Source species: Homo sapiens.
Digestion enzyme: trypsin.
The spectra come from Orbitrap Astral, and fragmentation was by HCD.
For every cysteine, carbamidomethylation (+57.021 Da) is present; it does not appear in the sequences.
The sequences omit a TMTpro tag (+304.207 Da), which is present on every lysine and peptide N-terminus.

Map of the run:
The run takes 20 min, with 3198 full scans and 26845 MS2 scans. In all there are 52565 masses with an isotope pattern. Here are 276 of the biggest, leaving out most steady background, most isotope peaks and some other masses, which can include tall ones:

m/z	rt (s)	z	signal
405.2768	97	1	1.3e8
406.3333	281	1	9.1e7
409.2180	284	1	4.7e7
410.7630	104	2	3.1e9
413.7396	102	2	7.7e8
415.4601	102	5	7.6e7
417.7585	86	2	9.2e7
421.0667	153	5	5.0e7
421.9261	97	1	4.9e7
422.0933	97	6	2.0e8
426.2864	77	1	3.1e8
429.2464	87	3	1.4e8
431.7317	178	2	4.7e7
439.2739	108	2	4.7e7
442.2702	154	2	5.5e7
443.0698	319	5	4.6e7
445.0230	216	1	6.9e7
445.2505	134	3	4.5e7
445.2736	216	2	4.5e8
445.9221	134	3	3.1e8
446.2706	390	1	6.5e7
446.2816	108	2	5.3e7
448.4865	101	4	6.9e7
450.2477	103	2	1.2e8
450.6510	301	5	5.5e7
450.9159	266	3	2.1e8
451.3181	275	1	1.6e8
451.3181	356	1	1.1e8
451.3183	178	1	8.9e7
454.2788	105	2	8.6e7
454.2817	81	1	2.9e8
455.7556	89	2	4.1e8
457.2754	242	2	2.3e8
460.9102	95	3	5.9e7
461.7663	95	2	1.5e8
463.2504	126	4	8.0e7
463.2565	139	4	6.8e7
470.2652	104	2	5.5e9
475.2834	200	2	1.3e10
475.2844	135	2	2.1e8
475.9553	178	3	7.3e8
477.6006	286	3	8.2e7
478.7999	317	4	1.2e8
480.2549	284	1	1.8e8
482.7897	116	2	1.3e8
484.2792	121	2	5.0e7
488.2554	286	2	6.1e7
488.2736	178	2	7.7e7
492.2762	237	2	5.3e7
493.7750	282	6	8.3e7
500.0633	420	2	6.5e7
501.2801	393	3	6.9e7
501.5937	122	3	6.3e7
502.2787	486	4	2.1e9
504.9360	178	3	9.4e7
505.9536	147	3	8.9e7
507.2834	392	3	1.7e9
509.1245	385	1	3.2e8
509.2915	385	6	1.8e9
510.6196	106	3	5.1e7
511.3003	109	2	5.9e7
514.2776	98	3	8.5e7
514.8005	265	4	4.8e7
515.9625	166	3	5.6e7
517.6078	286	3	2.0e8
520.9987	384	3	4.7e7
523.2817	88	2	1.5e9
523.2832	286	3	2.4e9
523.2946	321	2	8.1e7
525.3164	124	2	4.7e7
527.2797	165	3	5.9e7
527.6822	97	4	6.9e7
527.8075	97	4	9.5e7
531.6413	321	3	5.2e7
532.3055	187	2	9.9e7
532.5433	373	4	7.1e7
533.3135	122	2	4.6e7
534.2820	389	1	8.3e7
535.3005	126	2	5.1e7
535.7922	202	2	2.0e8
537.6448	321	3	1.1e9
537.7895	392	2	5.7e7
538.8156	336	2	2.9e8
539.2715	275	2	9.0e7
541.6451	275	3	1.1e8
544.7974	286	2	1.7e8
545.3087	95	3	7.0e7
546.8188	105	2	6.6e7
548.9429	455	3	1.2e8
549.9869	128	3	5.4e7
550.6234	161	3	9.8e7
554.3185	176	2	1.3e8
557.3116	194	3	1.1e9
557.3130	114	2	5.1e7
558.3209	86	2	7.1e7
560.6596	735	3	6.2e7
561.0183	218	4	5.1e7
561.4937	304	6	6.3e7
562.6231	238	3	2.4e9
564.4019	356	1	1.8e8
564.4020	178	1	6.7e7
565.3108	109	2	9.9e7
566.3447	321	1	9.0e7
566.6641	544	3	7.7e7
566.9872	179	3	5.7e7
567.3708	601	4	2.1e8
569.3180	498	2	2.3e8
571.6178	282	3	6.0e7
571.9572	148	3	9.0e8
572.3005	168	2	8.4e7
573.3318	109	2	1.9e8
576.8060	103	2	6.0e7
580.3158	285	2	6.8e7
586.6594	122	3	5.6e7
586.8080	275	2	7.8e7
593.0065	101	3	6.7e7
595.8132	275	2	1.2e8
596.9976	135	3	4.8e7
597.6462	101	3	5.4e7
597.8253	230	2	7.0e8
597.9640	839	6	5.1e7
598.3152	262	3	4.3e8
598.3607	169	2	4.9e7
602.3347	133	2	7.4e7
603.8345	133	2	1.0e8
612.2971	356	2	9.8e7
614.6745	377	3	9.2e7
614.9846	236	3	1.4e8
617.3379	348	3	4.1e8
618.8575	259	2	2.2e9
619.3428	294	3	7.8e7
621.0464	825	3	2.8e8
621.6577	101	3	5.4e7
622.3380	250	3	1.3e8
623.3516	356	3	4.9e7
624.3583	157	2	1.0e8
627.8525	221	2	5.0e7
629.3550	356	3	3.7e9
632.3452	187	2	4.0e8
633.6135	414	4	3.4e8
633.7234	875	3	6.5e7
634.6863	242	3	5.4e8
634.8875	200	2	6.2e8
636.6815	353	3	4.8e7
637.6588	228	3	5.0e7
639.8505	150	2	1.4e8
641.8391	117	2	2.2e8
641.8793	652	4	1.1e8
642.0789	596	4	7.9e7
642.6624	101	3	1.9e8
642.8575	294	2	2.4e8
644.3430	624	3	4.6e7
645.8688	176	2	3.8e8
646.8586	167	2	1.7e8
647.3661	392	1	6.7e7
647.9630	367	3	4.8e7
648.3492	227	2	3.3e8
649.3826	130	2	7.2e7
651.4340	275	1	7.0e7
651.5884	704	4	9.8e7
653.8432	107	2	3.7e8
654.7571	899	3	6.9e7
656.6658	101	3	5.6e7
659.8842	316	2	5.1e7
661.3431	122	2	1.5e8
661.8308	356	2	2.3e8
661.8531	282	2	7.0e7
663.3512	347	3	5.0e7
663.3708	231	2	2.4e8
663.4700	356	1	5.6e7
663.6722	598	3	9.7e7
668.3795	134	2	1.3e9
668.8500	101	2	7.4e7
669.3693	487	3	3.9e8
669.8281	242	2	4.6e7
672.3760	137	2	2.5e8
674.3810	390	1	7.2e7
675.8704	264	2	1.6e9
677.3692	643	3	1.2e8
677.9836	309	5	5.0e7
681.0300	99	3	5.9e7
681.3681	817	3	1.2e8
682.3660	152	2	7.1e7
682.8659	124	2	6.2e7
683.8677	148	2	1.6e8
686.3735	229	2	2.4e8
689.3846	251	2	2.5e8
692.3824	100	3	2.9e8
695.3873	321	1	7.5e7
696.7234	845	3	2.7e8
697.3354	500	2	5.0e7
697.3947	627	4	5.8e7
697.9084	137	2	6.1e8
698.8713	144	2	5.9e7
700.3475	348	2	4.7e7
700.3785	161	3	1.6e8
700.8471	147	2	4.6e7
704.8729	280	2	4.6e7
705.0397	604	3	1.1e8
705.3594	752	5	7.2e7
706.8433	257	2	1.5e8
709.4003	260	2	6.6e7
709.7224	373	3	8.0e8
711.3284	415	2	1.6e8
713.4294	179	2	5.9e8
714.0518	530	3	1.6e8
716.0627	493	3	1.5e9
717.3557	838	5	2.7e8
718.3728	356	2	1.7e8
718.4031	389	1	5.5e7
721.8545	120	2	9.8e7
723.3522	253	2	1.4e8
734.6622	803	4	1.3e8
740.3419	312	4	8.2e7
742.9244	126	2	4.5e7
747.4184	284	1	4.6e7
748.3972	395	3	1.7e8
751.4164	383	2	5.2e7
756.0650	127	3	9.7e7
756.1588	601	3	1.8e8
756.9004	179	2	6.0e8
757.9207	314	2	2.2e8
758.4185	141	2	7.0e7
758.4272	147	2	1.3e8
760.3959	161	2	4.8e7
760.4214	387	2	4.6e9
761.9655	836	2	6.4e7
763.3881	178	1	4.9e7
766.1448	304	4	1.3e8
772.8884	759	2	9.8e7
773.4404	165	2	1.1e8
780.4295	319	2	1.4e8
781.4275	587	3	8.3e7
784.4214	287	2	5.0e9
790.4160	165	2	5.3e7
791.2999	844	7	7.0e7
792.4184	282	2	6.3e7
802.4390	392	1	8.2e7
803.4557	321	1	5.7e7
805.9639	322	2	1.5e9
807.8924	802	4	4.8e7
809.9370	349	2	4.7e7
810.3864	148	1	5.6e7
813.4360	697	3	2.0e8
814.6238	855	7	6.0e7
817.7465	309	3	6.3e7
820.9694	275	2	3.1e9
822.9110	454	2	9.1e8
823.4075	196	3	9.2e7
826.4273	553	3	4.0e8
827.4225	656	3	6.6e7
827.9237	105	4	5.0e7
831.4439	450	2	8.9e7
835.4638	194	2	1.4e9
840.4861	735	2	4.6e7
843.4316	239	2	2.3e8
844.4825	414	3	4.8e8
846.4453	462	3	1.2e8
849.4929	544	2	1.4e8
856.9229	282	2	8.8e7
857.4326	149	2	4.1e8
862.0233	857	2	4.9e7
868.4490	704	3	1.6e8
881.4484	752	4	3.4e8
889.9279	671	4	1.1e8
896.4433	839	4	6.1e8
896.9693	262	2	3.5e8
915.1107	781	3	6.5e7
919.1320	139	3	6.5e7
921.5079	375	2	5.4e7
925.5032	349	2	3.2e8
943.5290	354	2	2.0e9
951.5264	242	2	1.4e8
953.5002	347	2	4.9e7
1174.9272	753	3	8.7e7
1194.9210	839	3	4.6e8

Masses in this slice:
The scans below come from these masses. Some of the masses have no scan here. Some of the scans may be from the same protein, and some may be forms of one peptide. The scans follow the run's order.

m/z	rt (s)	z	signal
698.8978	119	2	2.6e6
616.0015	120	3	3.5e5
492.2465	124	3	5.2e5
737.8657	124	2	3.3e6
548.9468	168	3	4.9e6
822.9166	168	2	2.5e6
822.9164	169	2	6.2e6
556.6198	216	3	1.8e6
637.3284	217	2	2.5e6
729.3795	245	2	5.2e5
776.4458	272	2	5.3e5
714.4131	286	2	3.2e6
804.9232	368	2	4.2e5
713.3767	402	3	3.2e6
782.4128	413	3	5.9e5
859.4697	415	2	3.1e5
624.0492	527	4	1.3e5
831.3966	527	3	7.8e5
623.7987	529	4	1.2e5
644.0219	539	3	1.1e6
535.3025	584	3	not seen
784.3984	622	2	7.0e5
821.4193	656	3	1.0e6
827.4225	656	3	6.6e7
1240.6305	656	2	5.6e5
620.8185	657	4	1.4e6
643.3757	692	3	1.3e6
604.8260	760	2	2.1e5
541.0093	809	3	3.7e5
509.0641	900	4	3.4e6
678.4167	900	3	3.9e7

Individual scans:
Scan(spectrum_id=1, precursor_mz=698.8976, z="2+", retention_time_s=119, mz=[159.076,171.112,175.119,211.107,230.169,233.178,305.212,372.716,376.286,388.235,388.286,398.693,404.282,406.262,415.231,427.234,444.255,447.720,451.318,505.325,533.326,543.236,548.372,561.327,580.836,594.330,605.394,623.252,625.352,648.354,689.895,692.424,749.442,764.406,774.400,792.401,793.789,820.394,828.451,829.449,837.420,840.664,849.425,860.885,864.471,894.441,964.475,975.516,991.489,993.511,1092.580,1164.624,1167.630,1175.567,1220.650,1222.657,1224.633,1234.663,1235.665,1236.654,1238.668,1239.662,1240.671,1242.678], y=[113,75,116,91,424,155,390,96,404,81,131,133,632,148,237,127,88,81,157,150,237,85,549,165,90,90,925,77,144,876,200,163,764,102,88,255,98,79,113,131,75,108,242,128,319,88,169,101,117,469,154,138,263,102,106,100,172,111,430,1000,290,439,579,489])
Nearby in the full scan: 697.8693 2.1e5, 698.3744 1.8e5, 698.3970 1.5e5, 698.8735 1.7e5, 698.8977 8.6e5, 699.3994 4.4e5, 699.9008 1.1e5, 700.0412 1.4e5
Sequence: VEN[+0.9840]GSGPK - 99%
From: Basement membrane-specific heparan sulfate proteoglycan core protein (HSPG2, P98160)
Peak assignments: {"451.32": "y1", "548.37": "y2", "605.39": "y3", "692.42": "y4", "749.44": "y5", "864.47": "y6", "993.51": "y7", "404.28": "b1", "533.33": "b2", "648.35": "b3", "792.40": "b5", "849.43": "b6", "975.52": "y7-H2O", "774.40": "b5-H2O", "376.29": "a1", "505.33": "a2", "764.41": "a5", "689.90": "precursor-H2O++", "305.21": "intact tag"}

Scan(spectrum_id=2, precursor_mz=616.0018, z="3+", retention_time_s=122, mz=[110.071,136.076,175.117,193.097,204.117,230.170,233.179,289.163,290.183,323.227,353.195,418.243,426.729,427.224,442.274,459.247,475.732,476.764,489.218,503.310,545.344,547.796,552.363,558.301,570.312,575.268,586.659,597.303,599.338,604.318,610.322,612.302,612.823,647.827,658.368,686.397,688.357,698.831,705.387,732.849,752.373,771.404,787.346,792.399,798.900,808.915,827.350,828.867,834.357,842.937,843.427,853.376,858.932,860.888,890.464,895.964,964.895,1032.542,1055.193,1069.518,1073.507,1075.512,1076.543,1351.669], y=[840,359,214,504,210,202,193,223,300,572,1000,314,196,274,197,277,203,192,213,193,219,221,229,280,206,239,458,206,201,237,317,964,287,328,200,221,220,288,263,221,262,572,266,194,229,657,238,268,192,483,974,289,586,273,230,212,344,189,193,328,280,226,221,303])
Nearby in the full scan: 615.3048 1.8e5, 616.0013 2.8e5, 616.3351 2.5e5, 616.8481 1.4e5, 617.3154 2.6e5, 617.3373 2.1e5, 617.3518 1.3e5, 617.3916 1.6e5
Sequence: REDFGAQDATK - 90%
From: GPI ethanolamine phosphate transferase 1 (PIGN, O95427)
Peak assignments: {"552.36": "y2", "705.39": "b3", "353.20": "b3++", "426.73": "b4++", "612.30": "b8++", "647.83": "b9++", "688.36": "b3-NH3", "610.32": "precursor-NH3+++"}

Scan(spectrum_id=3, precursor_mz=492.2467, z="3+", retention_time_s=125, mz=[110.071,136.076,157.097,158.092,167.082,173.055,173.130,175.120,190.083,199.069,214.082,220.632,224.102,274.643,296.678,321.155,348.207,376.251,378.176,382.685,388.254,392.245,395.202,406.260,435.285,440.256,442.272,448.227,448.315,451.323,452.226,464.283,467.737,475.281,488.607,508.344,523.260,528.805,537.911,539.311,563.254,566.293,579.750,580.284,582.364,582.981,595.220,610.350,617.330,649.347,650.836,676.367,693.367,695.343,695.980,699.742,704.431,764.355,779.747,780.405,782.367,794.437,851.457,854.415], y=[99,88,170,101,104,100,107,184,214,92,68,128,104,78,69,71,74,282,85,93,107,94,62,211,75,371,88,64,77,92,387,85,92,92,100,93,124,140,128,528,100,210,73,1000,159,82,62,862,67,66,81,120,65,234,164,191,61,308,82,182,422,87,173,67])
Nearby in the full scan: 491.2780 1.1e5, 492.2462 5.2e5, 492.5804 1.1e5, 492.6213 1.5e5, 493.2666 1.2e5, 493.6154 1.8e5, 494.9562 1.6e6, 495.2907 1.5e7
Sequence: TCESLGAGGYR - 99%
From: Basement membrane-specific heparan sulfate proteoglycan core protein (HSPG2, P98160)
Peak assignments: {"175.12": "y1", "395.20": "y3", "452.23": "y4", "523.26": "y5", "580.28": "y6", "693.37": "y7", "780.41": "y8", "406.26": "b1", "566.29": "b2", "695.34": "b3", "782.37": "b4", "158.09": "y1-NH3", "321.16": "y2-NH3", "378.18": "y3-NH3", "563.25": "y6-NH3", "764.36": "b4-H2O", "136.08": "Imm-Y"}

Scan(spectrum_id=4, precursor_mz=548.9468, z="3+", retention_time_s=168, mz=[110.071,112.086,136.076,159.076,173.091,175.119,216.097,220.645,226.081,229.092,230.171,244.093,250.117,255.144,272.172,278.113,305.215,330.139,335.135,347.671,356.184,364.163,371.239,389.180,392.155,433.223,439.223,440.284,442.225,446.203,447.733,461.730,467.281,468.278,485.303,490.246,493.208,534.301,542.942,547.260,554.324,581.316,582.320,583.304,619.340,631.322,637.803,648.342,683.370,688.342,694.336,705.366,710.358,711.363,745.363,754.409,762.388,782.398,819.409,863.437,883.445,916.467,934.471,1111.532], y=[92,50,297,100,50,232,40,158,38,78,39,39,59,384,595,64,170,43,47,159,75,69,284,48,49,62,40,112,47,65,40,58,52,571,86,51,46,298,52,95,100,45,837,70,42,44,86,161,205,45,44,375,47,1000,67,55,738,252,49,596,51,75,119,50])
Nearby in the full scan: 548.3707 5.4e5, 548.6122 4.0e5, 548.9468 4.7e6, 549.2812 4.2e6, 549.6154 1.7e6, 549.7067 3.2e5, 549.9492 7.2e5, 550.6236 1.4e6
Sequence: YNEATGGNYVPR - 99%
From: Tubulin beta-4A chain (TUBB4A, P04350)
Peak assignments: {"175.12": "y1", "272.17": "y2", "371.24": "y3", "534.30": "y4", "648.34": "y5", "705.37": "y6", "762.39": "y7", "863.44": "y8", "934.47": "y9", "468.28": "b1", "582.32": "b2", "711.36": "b3", "782.40": "b4", "883.45": "b5", "1111.53": "b8", "255.14": "y2-NH3", "631.32": "y5-NH3", "688.34": "y6-NH3", "745.36": "y7-NH3", "916.47": "y9-H2O", "694.34": "b3-NH3", "440.28": "a1", "554.32": "a2", "683.37": "a3", "754.41": "a4", "542.94": "precursor-H2O+++", "159.08": "TG internal", "173.09": "AT internal", "216.10": "TGG internal", "226.08": "NE-H2O internal", "229.09": "GGN internal", "244.09": "NE internal", "250.12": "NY-CO internal", "278.11": "NY internal", "330.14": "TGGN internal", "335.14": "GNY internal", "392.16": "GGNY internal", "112.09": "Imm-R-NH3", "136.08": "Imm-Y", "305.22": "intact tag"}

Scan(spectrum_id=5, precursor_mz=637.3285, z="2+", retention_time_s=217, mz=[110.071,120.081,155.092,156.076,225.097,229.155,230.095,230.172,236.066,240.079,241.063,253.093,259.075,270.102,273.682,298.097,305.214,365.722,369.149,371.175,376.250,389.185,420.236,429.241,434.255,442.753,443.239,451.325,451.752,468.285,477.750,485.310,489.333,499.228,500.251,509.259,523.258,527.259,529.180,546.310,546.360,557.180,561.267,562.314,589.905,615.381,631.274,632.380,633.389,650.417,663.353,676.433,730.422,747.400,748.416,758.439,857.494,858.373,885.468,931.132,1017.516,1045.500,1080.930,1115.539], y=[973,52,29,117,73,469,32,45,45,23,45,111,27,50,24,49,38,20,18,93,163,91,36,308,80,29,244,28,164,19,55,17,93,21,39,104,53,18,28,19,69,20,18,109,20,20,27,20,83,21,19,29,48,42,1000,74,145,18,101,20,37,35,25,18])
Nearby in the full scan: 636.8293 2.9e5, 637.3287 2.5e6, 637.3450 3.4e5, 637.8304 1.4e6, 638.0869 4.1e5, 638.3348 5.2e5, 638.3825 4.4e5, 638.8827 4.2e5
Sequence: ALGSDHCPI - 99%
From: DNA repair nuclease/redox regulator APEX1 (APEX1, P27695)
Peak assignments: {"229.16": "y2", "389.19": "y3", "376.25": "b1", "489.33": "b2", "546.36": "b3", "633.39": "b4", "748.42": "b5", "885.47": "b6", "443.24": "b6++", "1045.50": "b7", "523.26": "b7++", "371.18": "y3-H2O", "615.38": "b4-H2O", "1017.52": "a7", "225.10": "DH-CO internal", "253.09": "DH internal", "270.10": "HC-CO internal", "298.10": "HC internal", "110.07": "Imm-H", "305.21": "intact tag"}

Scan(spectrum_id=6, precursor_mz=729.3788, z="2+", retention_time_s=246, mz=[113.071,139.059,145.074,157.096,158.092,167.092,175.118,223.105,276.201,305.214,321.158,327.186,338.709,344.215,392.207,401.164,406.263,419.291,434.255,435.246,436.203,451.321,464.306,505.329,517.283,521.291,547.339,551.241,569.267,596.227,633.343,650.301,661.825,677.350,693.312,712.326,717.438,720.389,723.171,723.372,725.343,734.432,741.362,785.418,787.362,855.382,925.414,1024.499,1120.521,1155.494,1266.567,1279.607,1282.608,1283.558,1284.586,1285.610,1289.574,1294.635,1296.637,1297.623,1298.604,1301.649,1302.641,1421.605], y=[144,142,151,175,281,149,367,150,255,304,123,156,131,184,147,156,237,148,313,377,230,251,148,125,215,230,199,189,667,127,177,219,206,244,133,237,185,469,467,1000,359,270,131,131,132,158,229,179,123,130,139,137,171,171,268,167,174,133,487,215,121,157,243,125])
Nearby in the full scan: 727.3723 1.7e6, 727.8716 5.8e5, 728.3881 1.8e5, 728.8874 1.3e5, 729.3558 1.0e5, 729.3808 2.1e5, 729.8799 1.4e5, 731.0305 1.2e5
Sequence: ELGLGDSGSYR - 65% or something unlisted - 35%
From: Sialoadhesin (SIGLEC1, Q9BZZ2), if the peptide is right
Peak assignments: {"175.12": "y1", "569.27": "y5", "1024.50": "y10", "434.26": "b1", "547.34": "b2", "717.44": "b4", "158.09": "y1-NH3", "321.16": "y2-NH3", "406.26": "a1", "305.21": "intact tag"}

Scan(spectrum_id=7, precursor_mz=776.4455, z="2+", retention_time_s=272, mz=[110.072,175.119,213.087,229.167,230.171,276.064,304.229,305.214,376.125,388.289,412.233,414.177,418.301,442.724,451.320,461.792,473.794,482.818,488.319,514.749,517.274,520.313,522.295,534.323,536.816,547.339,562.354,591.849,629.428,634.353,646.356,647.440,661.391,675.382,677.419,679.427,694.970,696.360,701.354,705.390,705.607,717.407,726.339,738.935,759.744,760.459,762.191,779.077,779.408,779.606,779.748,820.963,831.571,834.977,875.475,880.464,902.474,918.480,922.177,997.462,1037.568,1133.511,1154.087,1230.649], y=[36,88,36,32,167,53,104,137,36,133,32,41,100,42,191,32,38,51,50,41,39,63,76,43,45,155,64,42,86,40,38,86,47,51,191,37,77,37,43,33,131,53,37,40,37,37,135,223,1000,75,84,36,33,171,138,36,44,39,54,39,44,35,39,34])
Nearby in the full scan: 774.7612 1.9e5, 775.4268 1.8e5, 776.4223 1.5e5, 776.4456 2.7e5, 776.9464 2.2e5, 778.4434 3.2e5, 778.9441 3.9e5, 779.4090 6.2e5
Sequence: IENVDPEK - 98%
From: Gamma-soluble NSF attachment protein (NAPG, Q99747)
Peak assignments: {"451.32": "y1", "677.42": "y3", "418.30": "b1", "547.34": "b2", "661.39": "b3", "760.46": "b4", "875.48": "b5", "562.35": "y2-H2O", "305.21": "intact tag"}

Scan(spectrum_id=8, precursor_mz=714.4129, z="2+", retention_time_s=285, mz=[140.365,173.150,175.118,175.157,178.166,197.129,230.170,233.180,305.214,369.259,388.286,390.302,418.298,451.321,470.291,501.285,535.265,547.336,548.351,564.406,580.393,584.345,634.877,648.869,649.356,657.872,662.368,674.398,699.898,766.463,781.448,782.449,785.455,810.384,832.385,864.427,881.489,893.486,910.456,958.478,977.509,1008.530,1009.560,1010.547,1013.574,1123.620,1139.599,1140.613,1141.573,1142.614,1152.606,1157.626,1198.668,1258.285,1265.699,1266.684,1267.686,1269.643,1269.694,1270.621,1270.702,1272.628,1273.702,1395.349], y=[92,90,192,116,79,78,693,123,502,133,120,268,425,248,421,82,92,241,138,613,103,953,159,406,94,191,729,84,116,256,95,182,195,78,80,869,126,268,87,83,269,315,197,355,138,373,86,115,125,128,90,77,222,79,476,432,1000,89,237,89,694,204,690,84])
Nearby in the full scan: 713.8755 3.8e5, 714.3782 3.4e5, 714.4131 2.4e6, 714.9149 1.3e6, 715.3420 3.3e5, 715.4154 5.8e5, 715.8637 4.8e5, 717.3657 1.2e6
Sequence: LEDSDLK - 95%
From: Endoplasmic reticulum chaperone BiP (HSPA5, P11021)
Peak assignments: {"451.32": "y1", "564.41": "y2", "766.46": "y4", "881.49": "y5", "418.30": "b1", "547.34": "b2", "662.37": "b3", "864.43": "b5", "977.51": "b6", "390.30": "a1", "305.21": "intact tag"}

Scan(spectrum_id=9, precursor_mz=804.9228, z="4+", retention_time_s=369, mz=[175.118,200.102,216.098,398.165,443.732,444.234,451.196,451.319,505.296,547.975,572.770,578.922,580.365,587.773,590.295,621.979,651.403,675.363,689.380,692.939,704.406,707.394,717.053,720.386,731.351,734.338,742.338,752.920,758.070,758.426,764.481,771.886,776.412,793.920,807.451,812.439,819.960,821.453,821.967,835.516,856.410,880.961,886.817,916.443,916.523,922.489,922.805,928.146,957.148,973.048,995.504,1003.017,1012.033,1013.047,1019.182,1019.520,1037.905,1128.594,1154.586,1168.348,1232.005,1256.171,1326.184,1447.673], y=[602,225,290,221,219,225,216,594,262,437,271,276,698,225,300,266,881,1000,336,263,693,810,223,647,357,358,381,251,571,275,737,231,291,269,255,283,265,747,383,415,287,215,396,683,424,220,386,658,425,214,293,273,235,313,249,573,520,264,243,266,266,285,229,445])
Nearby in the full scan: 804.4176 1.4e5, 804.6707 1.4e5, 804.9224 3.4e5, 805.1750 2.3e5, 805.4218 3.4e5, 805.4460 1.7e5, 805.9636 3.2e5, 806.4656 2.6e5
Sequence: EPNAEVPRPIPHIGPDYIPTEEERR selected as M+1 - 55% or something unlisted - 45%
From: OCIA domain-containing protein 1 (OCIAD1, Q9NX40), if the peptide is right
Peak assignments: {"175.12": "y1", "916.44": "y7", "731.35": "y12++", "856.41": "y14++", "758.07": "y19+++", "928.15": "y24+++", "704.41": "b10++", "752.92": "b11++", "821.45": "b12++", "547.98": "b12+++", "675.36": "b16+++", "812.44": "b12-H2O++", "742.34": "PTEEER internal"}

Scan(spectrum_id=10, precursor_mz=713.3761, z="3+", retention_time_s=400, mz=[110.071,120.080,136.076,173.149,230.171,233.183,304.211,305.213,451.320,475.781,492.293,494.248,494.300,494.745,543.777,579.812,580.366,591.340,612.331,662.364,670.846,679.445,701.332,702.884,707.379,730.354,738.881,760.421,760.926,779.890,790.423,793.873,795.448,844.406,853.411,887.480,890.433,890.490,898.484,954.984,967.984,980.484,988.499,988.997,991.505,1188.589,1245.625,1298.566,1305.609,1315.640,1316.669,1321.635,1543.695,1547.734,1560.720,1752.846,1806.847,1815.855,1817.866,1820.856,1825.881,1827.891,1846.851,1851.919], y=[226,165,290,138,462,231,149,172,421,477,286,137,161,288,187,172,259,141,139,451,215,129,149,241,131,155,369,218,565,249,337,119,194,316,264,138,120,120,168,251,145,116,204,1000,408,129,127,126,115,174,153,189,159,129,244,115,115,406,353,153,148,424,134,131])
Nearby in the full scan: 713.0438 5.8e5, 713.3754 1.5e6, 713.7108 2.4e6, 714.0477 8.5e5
Sequence: LEDTYFDRDVEK - 90%
From: Hydroxymethylglutaryl-CoA synthase, cytoplasmic (HMGCS1, Q01581)
Peak assignments: {"451.32": "y1", "580.37": "y2", "475.78": "y5++", "738.88": "y9++", "662.36": "b3", "1188.59": "b7", "730.35": "b9++", "779.89": "b10++", "844.41": "b11++", "707.38": "precursor-H2O+++", "120.08": "Imm-F", "136.08": "Imm-Y", "305.21": "intact tag"}

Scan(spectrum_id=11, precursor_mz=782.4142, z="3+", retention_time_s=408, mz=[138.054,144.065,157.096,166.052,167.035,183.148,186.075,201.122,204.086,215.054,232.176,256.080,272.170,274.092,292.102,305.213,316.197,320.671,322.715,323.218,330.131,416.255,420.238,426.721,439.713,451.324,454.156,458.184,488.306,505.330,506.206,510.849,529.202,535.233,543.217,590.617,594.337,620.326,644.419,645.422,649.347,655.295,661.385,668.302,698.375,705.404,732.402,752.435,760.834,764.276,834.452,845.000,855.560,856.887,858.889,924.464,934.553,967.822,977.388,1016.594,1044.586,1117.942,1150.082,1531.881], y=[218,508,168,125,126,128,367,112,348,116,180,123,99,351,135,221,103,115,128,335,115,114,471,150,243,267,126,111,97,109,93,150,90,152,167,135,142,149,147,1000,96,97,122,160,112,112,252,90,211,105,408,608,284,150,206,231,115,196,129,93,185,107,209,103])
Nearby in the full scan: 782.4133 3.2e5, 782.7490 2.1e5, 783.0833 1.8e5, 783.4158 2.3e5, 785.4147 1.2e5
Sequence: DEAIT[+656.2276]PLPPK - 90%
From: Mimecan (OGN, P20774)
Peak assignments: {"451.32": "y1", "645.42": "y3", "323.22": "y3++", "855.56": "y5", "420.24": "b1", "620.33": "b3", "834.45": "b5", "1044.59": "b7", "1016.59": "a7", "138.05": "HexNAc fragment oxonium", "144.07": "HexNAc fragment oxonium", "186.08": "HexNAc-H2O oxonium", "204.09": "HexNAc oxonium", "274.09": "NeuAc-H2O oxonium", "292.10": "NeuAc oxonium", "845.00": "Y0++", "305.21": "intact tag"}

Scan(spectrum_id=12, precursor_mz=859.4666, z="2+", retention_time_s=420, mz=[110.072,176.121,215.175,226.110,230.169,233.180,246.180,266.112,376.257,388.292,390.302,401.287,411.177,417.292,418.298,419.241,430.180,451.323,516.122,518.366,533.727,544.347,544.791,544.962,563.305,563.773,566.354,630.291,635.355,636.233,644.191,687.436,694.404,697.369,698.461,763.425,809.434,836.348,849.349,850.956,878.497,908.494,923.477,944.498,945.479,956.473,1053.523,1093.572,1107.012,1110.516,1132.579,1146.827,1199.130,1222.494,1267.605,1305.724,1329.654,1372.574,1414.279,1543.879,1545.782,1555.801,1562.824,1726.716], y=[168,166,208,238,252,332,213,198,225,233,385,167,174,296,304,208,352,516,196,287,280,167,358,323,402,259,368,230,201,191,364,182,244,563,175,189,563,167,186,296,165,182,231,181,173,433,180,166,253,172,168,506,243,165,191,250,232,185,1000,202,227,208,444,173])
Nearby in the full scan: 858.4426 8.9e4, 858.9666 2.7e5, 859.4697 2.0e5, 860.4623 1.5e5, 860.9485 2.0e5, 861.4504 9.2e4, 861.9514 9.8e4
Sequence: IEFDNEVDK selected as M+1 - 99%
From: Receptor-type tyrosine-protein phosphatase C (PTPRC, P08575)
Peak assignments: {"451.32": "y1", "566.35": "y2", "908.49": "y5", "418.30": "b1", "694.40": "b3", "809.43": "b4", "923.48": "b5", "390.30": "a1"}

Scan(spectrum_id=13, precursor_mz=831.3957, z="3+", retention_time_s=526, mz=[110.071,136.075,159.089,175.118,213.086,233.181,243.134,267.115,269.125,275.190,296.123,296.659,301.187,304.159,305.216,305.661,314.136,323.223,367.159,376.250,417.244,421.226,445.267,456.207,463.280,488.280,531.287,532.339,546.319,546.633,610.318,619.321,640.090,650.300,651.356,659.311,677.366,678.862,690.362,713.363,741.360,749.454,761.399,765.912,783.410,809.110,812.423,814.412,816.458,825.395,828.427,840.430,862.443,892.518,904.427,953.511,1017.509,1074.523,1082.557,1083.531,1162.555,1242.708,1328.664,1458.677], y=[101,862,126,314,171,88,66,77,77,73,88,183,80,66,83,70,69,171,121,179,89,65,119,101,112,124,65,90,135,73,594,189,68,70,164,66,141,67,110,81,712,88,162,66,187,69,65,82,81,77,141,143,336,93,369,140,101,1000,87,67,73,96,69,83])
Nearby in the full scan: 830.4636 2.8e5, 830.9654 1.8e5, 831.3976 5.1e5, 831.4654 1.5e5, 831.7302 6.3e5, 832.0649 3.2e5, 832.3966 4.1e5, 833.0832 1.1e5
Sequence: ASM[+15.9949]MYLENGTPDTAAMALER - 99%
From: Gamma-soluble NSF attachment protein (NAPG, Q99747)
Peak assignments: {"175.12": "y1", "304.16": "y2", "417.24": "y3", "488.28": "y4", "619.32": "y5", "690.36": "y6", "761.40": "y7", "862.44": "y8", "1074.52": "y10", "376.25": "b1", "463.28": "b2", "610.32": "b3", "741.36": "b4", "904.43": "b5", "1017.51": "b6", "445.27": "b2-H2O", "546.32": "b3-CH4SO", "953.51": "b6-CH4SO", "713.36": "a4", "825.40": "precursor-H2O+++", "213.09": "PD internal", "243.13": "LE internal", "296.12": "TPD-H2O internal", "314.14": "TPD internal", "456.21": "PDTAA internal", "136.08": "Imm-Y", "305.22": "intact tag"}

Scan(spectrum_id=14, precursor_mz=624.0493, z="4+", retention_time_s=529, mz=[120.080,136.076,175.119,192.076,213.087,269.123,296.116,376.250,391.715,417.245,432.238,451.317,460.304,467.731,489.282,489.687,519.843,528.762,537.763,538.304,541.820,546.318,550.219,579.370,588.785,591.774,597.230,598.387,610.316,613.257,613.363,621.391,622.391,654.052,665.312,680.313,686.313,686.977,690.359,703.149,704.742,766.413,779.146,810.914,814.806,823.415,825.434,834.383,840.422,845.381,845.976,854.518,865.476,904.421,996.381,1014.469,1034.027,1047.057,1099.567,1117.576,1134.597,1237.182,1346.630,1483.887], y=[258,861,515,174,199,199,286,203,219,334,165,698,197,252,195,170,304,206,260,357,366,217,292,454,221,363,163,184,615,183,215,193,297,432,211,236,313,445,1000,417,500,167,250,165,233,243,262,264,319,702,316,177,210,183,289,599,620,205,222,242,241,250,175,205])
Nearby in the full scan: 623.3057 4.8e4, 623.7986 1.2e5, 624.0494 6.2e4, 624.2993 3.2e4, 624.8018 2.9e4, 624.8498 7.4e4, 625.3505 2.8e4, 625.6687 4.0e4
Sequence: ASM[+15.9949]MYLENGTPDTAAMALER selected as M+1 - 80% or something unlisted - 20%
From: Gamma-soluble NSF attachment protein (NAPG, Q99747), if the peptide is right
Peak assignments: {"175.12": "y1", "417.25": "y3", "690.36": "y6", "537.76": "y10++", "1346.63": "y13", "376.25": "b1", "610.32": "b3", "904.42": "b5", "528.76": "y10-H2O++", "665.31": "y13-NH3++", "546.32": "b3-CH4SO", "840.42": "b5-CH4SO", "136.08": "Imm-Y"}

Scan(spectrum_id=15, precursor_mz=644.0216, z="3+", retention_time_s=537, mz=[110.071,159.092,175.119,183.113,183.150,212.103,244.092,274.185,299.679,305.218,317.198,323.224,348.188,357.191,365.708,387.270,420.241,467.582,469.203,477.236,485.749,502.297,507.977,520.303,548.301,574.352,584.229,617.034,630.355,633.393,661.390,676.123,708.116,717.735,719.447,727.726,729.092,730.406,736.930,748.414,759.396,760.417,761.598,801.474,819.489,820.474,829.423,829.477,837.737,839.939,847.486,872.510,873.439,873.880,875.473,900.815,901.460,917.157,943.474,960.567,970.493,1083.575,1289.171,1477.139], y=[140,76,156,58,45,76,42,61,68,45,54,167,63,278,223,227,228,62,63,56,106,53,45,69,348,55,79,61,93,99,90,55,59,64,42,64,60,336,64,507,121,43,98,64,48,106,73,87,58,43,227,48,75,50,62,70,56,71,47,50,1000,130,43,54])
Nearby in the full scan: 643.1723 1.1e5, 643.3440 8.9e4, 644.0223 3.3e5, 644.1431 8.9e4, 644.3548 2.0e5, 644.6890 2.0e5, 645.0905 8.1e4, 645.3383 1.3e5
Sequence: DQISVLPNEQDLVR - 99%
From: C-Jun-amino-terminal kinase-interacting protein 4 (SPAG9, O60271)
Peak assignments: {"175.12": "y1", "274.19": "y2", "387.27": "y3", "502.30": "y4", "630.36": "y5", "759.40": "y6", "873.44": "y7", "970.49": "y8", "485.75": "y8++", "1083.58": "y9", "420.24": "b1", "548.30": "b2", "661.39": "b3", "748.41": "b4", "847.49": "b5", "960.57": "b6", "477.24": "y8-NH3++", "730.41": "b4-H2O", "829.48": "b5-H2O", "520.30": "a2", "633.39": "a3", "819.49": "a5", "212.10": "PN internal", "244.09": "NE internal", "469.20": "PNEQ internal", "584.23": "PNEQD internal"}

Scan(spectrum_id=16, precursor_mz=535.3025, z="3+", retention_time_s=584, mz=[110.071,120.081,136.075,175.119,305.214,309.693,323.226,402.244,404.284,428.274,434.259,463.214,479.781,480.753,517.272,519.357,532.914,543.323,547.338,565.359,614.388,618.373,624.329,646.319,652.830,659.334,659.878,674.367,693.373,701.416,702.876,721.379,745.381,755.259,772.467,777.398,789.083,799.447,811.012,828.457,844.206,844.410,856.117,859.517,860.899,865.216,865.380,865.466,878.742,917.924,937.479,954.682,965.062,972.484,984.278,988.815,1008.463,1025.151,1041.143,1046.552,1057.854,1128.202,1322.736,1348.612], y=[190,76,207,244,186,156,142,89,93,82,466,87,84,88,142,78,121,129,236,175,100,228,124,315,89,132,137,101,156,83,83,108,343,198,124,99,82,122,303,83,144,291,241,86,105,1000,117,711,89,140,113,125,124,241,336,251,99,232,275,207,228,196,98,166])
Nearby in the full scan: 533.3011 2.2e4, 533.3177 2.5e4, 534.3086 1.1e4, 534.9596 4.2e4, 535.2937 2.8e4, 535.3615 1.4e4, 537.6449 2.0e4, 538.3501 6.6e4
Sequence: EIAQLVEDVQR - 99%
From: Protein CASP (CUX1, Q13948)
Peak assignments: {"175.12": "y1", "402.24": "y3", "517.27": "y4", "646.32": "y5", "745.38": "y6", "434.26": "b1", "547.34": "b2", "618.37": "b3", "859.52": "b5", "305.21": "intact tag"}

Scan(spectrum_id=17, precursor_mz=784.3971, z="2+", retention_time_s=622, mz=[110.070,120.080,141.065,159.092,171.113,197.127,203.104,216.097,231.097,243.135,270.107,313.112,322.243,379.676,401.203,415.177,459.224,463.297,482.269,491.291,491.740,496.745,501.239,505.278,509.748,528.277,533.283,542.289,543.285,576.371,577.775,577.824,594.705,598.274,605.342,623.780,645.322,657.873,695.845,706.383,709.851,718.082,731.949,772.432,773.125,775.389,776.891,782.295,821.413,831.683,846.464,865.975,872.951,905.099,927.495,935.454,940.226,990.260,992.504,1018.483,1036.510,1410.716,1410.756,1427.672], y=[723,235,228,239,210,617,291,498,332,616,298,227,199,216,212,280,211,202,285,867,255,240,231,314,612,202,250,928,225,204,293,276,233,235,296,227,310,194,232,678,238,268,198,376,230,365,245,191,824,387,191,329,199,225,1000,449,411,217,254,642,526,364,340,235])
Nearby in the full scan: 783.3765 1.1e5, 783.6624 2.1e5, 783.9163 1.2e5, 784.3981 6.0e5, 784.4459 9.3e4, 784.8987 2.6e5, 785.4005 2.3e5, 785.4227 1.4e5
Sequence: WNTDNTLGTEI - 99%
From: Non-selective voltage-gated ion channel VDAC1 (VDAC1, P21796) (or a close relative)
Peak assignments: {"491.29": "b1", "605.34": "b2", "706.38": "b3", "821.41": "b4", "935.45": "b5", "1036.51": "b6", "243.14": "y2-H2O", "401.20": "y4-H2O", "1018.48": "b6-H2O", "463.30": "a1", "775.39": "precursor-H2O++", "159.09": "Imm-W"}

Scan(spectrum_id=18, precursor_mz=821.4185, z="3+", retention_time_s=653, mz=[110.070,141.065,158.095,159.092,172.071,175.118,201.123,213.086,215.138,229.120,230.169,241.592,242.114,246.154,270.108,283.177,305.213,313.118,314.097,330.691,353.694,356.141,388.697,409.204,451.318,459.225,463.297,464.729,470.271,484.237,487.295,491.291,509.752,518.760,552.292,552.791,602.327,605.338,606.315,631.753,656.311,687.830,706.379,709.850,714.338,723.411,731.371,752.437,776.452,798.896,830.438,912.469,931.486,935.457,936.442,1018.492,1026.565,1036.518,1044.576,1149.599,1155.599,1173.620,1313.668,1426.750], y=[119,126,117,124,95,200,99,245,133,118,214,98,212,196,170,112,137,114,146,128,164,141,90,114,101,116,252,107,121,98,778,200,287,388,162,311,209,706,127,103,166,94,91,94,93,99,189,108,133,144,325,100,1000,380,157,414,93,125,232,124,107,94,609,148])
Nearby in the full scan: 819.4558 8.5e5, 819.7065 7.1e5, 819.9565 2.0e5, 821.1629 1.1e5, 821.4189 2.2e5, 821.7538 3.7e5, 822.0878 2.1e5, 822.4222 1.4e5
Compared with scan 17, the neutral mass is about 894.45 Da heavier. The peaks in common include scan 17's b1, b2, b3, b5 and b6.
Sequence: WNTDNTLGT[-18.0106]EITVEDQLAR - 80% or WNTDNTLGTE[-18.0106]ITVEDQLAR - 10%
From: Non-selective voltage-gated ion channel VDAC1 (VDAC1, P21796)
Peak assignments, taking the likeliest candidate: {"175.12": "y1", "246.15": "y2", "487.30": "y4", "602.33": "y5", "731.37": "y6", "830.44": "y7", "931.49": "y8", "1044.58": "y9", "1173.62": "y10", "1313.67": "y12", "1426.75": "y13", "491.29": "b1", "605.34": "b2", "706.38": "b3", "935.46": "b5", "1036.52": "b6", "1149.60": "b7", "158.10": "y1-NH3", "470.27": "y4-NH3", "714.34": "y6-NH3", "1026.57": "y9-H2O", "1155.60": "y10-H2O", "1018.49": "b6-H2O", "463.30": "a1", "141.07": "GT[-18.0106] internal", "201.12": "TV internal", "213.09": "T[-18.0106]E internal", "215.14": "TL internal", "229.12": "VE internal", "270.11": "GT[-18.0106]E internal", "159.09": "Imm-W", "305.21": "intact tag"}

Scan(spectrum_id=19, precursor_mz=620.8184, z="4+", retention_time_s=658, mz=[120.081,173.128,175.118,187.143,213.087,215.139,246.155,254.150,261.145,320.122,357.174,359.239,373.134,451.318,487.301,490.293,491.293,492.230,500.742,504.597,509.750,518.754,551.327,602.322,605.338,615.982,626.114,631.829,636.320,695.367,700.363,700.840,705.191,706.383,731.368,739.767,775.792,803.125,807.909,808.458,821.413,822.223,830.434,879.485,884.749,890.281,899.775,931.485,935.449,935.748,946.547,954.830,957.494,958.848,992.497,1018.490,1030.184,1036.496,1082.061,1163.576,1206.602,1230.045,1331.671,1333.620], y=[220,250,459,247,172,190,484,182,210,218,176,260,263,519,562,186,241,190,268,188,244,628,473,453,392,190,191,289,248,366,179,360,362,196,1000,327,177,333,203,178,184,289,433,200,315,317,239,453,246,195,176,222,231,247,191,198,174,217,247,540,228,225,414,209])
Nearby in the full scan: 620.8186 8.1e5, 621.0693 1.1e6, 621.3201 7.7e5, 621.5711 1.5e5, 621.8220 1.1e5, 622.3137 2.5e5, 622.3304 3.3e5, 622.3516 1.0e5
Compared with scan 17, this peptide measures about 912.46 Da heavier. Shared peaks include scan 17's b1, b2, b3, b4, b5 and b6.
Sequence: WNTDNTLGTEITVEDQLAR - 99%
From: Non-selective voltage-gated ion channel VDAC1 (VDAC1, P21796)
Peak assignments: {"175.12": "y1", "246.16": "y2", "359.24": "y3", "487.30": "y4", "602.32": "y5", "731.37": "y6", "830.43": "y7", "931.49": "y8", "1331.67": "y12", "491.29": "b1", "605.34": "b2", "706.38": "b3", "821.41": "b4", "935.45": "b5", "1036.50": "b6", "1206.60": "b8", "1018.49": "b6-H2O", "357.17": "DQL internal", "373.13": "EDQ internal"}

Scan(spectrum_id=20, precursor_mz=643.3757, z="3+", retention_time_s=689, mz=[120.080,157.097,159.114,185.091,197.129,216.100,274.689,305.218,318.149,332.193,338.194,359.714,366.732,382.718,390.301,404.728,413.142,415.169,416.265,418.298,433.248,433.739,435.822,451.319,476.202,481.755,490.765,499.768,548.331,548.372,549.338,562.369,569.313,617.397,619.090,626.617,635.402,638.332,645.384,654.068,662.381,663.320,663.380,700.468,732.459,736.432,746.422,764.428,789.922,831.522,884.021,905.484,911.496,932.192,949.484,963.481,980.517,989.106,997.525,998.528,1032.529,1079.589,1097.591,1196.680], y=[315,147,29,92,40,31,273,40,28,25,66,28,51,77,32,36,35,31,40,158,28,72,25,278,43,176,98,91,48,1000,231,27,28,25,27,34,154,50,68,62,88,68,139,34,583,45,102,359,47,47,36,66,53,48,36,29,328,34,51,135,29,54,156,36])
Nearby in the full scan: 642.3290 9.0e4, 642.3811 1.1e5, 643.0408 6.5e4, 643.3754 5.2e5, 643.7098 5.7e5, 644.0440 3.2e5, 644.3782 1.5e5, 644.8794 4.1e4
Sequence: IMNTFSVVPSPK - 99%
From: Tubulin beta-4A chain (TUBB4A, P04350) (or a close relative)
Peak assignments: {"451.32": "y1", "548.37": "y2", "274.69": "y2++", "635.40": "y3", "732.46": "y4", "366.73": "y4++", "831.52": "y5", "416.27": "y5++", "418.30": "b1", "549.34": "b2", "663.38": "b3", "764.43": "b4", "911.50": "b5", "998.53": "b6", "1097.59": "b7", "617.40": "y3-H2O", "746.42": "b4-H2O", "980.52": "b6-H2O", "1079.59": "b7-H2O", "390.30": "a1", "736.43": "a4", "157.10": "PS-CO internal", "185.09": "PS internal", "197.13": "VP internal", "120.08": "Imm-F"}

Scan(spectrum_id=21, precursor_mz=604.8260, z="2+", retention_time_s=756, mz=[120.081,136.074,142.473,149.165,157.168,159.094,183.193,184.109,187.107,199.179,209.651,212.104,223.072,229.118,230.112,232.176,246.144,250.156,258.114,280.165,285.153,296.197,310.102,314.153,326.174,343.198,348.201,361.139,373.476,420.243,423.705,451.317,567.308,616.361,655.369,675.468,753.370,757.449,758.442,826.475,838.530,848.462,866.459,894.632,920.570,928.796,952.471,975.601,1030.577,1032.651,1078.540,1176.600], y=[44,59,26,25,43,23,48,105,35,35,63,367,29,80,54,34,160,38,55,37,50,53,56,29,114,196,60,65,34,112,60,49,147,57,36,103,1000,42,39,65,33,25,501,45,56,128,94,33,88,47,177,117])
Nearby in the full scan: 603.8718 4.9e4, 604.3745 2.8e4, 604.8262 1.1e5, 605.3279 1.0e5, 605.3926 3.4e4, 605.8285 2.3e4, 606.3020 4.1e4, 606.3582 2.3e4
Sequence: DFADIPNL - 95%
From: Mimecan (OGN, P20774)
Peak assignments: {"246.14": "y2", "343.20": "y3", "420.24": "b1", "567.31": "b2", "753.37": "b4", "866.46": "b5", "229.12": "y2-NH3", "326.17": "y3-NH3", "184.11": "PN-CO internal", "212.10": "PN internal", "120.08": "Imm-F"}

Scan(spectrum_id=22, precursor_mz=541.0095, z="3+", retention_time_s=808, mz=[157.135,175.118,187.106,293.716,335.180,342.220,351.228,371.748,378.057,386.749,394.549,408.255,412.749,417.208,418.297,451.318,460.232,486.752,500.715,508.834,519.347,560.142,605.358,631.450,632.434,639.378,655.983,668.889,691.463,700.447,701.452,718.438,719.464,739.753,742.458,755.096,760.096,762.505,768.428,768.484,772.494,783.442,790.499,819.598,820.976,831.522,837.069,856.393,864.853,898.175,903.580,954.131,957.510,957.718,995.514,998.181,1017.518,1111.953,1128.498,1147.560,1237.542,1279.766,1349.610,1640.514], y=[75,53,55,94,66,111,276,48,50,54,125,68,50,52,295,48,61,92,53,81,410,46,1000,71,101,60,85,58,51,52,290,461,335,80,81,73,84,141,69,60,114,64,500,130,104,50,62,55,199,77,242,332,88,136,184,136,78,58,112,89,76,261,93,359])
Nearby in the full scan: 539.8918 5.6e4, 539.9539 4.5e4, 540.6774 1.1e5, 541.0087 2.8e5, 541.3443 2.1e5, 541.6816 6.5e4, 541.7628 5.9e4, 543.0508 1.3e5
Sequence: LTLSALLD[-18.0106]GK - 70% or LTLSALID[-18.0106]GK - 15%
From: Non-selective voltage-gated ion channel VDAC1 (VDAC1, P21796) (or a close relative)
Peak assignments, taking the likeliest candidate: {"451.32": "y1", "605.36": "y3", "718.44": "y4", "831.52": "y5", "418.30": "b1", "519.35": "b2", "632.43": "b3", "719.46": "b4", "790.50": "b5", "903.58": "b6", "701.45": "b4-H2O", "772.49": "b5-H2O", "691.46": "a4", "762.51": "a5"}

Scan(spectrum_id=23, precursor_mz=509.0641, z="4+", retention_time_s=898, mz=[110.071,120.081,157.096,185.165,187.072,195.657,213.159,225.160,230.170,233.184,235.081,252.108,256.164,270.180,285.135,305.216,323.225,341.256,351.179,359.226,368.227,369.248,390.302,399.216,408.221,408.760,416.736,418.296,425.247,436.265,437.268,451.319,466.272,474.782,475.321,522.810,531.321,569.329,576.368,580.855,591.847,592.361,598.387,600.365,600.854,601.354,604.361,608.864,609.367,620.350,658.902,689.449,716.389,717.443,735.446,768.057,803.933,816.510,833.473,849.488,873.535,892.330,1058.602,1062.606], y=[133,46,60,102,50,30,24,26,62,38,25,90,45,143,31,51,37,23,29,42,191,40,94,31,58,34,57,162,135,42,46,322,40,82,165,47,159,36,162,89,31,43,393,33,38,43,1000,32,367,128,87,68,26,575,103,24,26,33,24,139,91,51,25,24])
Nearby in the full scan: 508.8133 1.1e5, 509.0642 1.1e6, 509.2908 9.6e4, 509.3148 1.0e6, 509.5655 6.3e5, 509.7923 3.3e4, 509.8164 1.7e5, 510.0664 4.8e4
Sequence: IGELVGVLVNHFK - 99%
From: Unconventional myosin-Id (MYO1D, O94832)
Peak assignments: {"451.32": "y1", "598.39": "y2", "735.45": "y3", "368.23": "y3++", "849.49": "y4", "425.25": "y4++", "474.78": "y5++", "531.32": "y6++", "580.86": "y7++", "609.37": "y8++", "658.90": "y9++", "418.30": "b1", "475.32": "b2", "604.36": "b3", "717.44": "b4", "816.51": "b5", "873.54": "b6", "416.74": "y4-NH3++", "466.27": "y5-NH3++", "522.81": "y6-NH3++", "600.85": "y8-NH3++", "390.30": "a1", "576.37": "a3", "689.45": "a4", "157.10": "VG internal", "185.17": "LV-CO internal", "187.07": "GE internal", "213.16": "LV internal", "252.11": "NH internal", "256.16": "VGV internal", "270.18": "LVG internal", "285.14": "HF internal", "351.18": "VNH internal", "369.25": "LVGV internal", "110.07": "Imm-H", "120.08": "Imm-F", "305.22": "intact tag", "601.35": "y8-NH3++ 13C"}

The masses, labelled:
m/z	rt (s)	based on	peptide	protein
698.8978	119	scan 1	VEN[+0.9840]GSGPK	HSPG2
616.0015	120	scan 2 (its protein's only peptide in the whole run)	REDFGAQDATK	PIGN (rests on one peptide)
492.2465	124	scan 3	TCESLGAGGYR	HSPG2
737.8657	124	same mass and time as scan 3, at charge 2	TCESLGAGGYR	HSPG2
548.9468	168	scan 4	YNEATGGNYVPR	TUBB4A
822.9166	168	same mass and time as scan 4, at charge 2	YNEATGGNYVPR	TUBB4A
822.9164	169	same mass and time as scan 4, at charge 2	YNEATGGNYVPR	TUBB4A
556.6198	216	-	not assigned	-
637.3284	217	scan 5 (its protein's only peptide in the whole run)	ALGSDHCPI	APEX1 (rests on one peptide)
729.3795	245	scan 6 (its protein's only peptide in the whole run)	ELGLGDSGSYR (uncertain)	SIGLEC1, if the peptide is right (rests on one peptide)
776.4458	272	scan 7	IENVDPEK	NAPG
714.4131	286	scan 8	LEDSDLK	HSPA5
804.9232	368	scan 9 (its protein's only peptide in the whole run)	EPNAEVPRPIPHIGPDYIPTEEERR selected as M+1 (uncertain)	OCIAD1, if the peptide is right (rests on one peptide)
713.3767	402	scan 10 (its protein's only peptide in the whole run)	LEDTYFDRDVEK	HMGCS1 (rests on one peptide)
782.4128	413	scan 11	DEAIT[+656.2276]PLPPK	OGN
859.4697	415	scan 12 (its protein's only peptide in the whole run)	IEFDNEVDK selected as M+1	PTPRC (rests on one peptide)
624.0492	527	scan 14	ASM[+15.9949]MYLENGTPDTAAMALER selected as M+1 (uncertain)	NAPG, if the peptide is right
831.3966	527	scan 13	ASM[+15.9949]MYLENGTPDTAAMALER	NAPG
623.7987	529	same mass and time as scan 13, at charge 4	ASM[+15.9949]MYLENGTPDTAAMALER	NAPG
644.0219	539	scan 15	DQISVLPNEQDLVR	SPAG9
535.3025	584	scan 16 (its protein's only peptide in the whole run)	EIAQLVEDVQR	CUX1 (rests on one peptide)
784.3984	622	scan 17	WNTDNTLGTEI	VDAC1 (or a close relative)
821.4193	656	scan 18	WNTDNTLGT[-18.0106]EITVEDQLAR (site uncertain)	VDAC1
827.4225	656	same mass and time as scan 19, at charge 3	WNTDNTLGTEITVEDQLAR	VDAC1
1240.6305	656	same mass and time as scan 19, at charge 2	WNTDNTLGTEITVEDQLAR	VDAC1
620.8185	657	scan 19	WNTDNTLGTEITVEDQLAR	VDAC1
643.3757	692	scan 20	IMNTFSVVPSPK	TUBB4A (or a close relative)
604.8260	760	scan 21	DFADIPNL	OGN
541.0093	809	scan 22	LTLSALLD[-18.0106]GK (I or L uncertain)	VDAC1 (or a close relative)
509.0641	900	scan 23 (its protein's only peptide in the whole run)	IGELVGVLVNHFK	MYO1D (rests on one peptide)
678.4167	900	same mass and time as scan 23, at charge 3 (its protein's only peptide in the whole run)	IGELVGVLVNHFK	MYO1D (rests on one peptide)

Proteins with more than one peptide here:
- Scans 1 and 3: 2 peptides of Basement membrane-specific heparan sulfate proteoglycan core protein (HSPG2, P98160). These scans cover residues 1627-1637 and 2119-2126 of its 4391 residues.
- Scans 4 and 20: 2 peptides of Tubulin beta-4A chain (TUBB4A, P04350). These scans cover residues 51-62 and 163-174 of its 444 residues. 1 of the peptides could also come from a close relative.
- Scans 7 and 13: 2 peptides of Gamma-soluble NSF attachment protein (NAPG, Q99747). These scans cover residues 101-120 and 125-132 of its 312 residues. Scan 14 may belong here too.
- Scans 11 and 21: 2 peptides of Mimecan (OGN, P20774). These scans cover residues 76-85 and 138-145 of its 298 residues.
- Scans 17, 18, 19 and 22: 3 peptides of Non-selective voltage-gated ion channel VDAC1 (VDAC1, P21796). These scans cover residues 75-93 and 257-266 of its 283 residues. 2 of the peptides could also come from a close relative.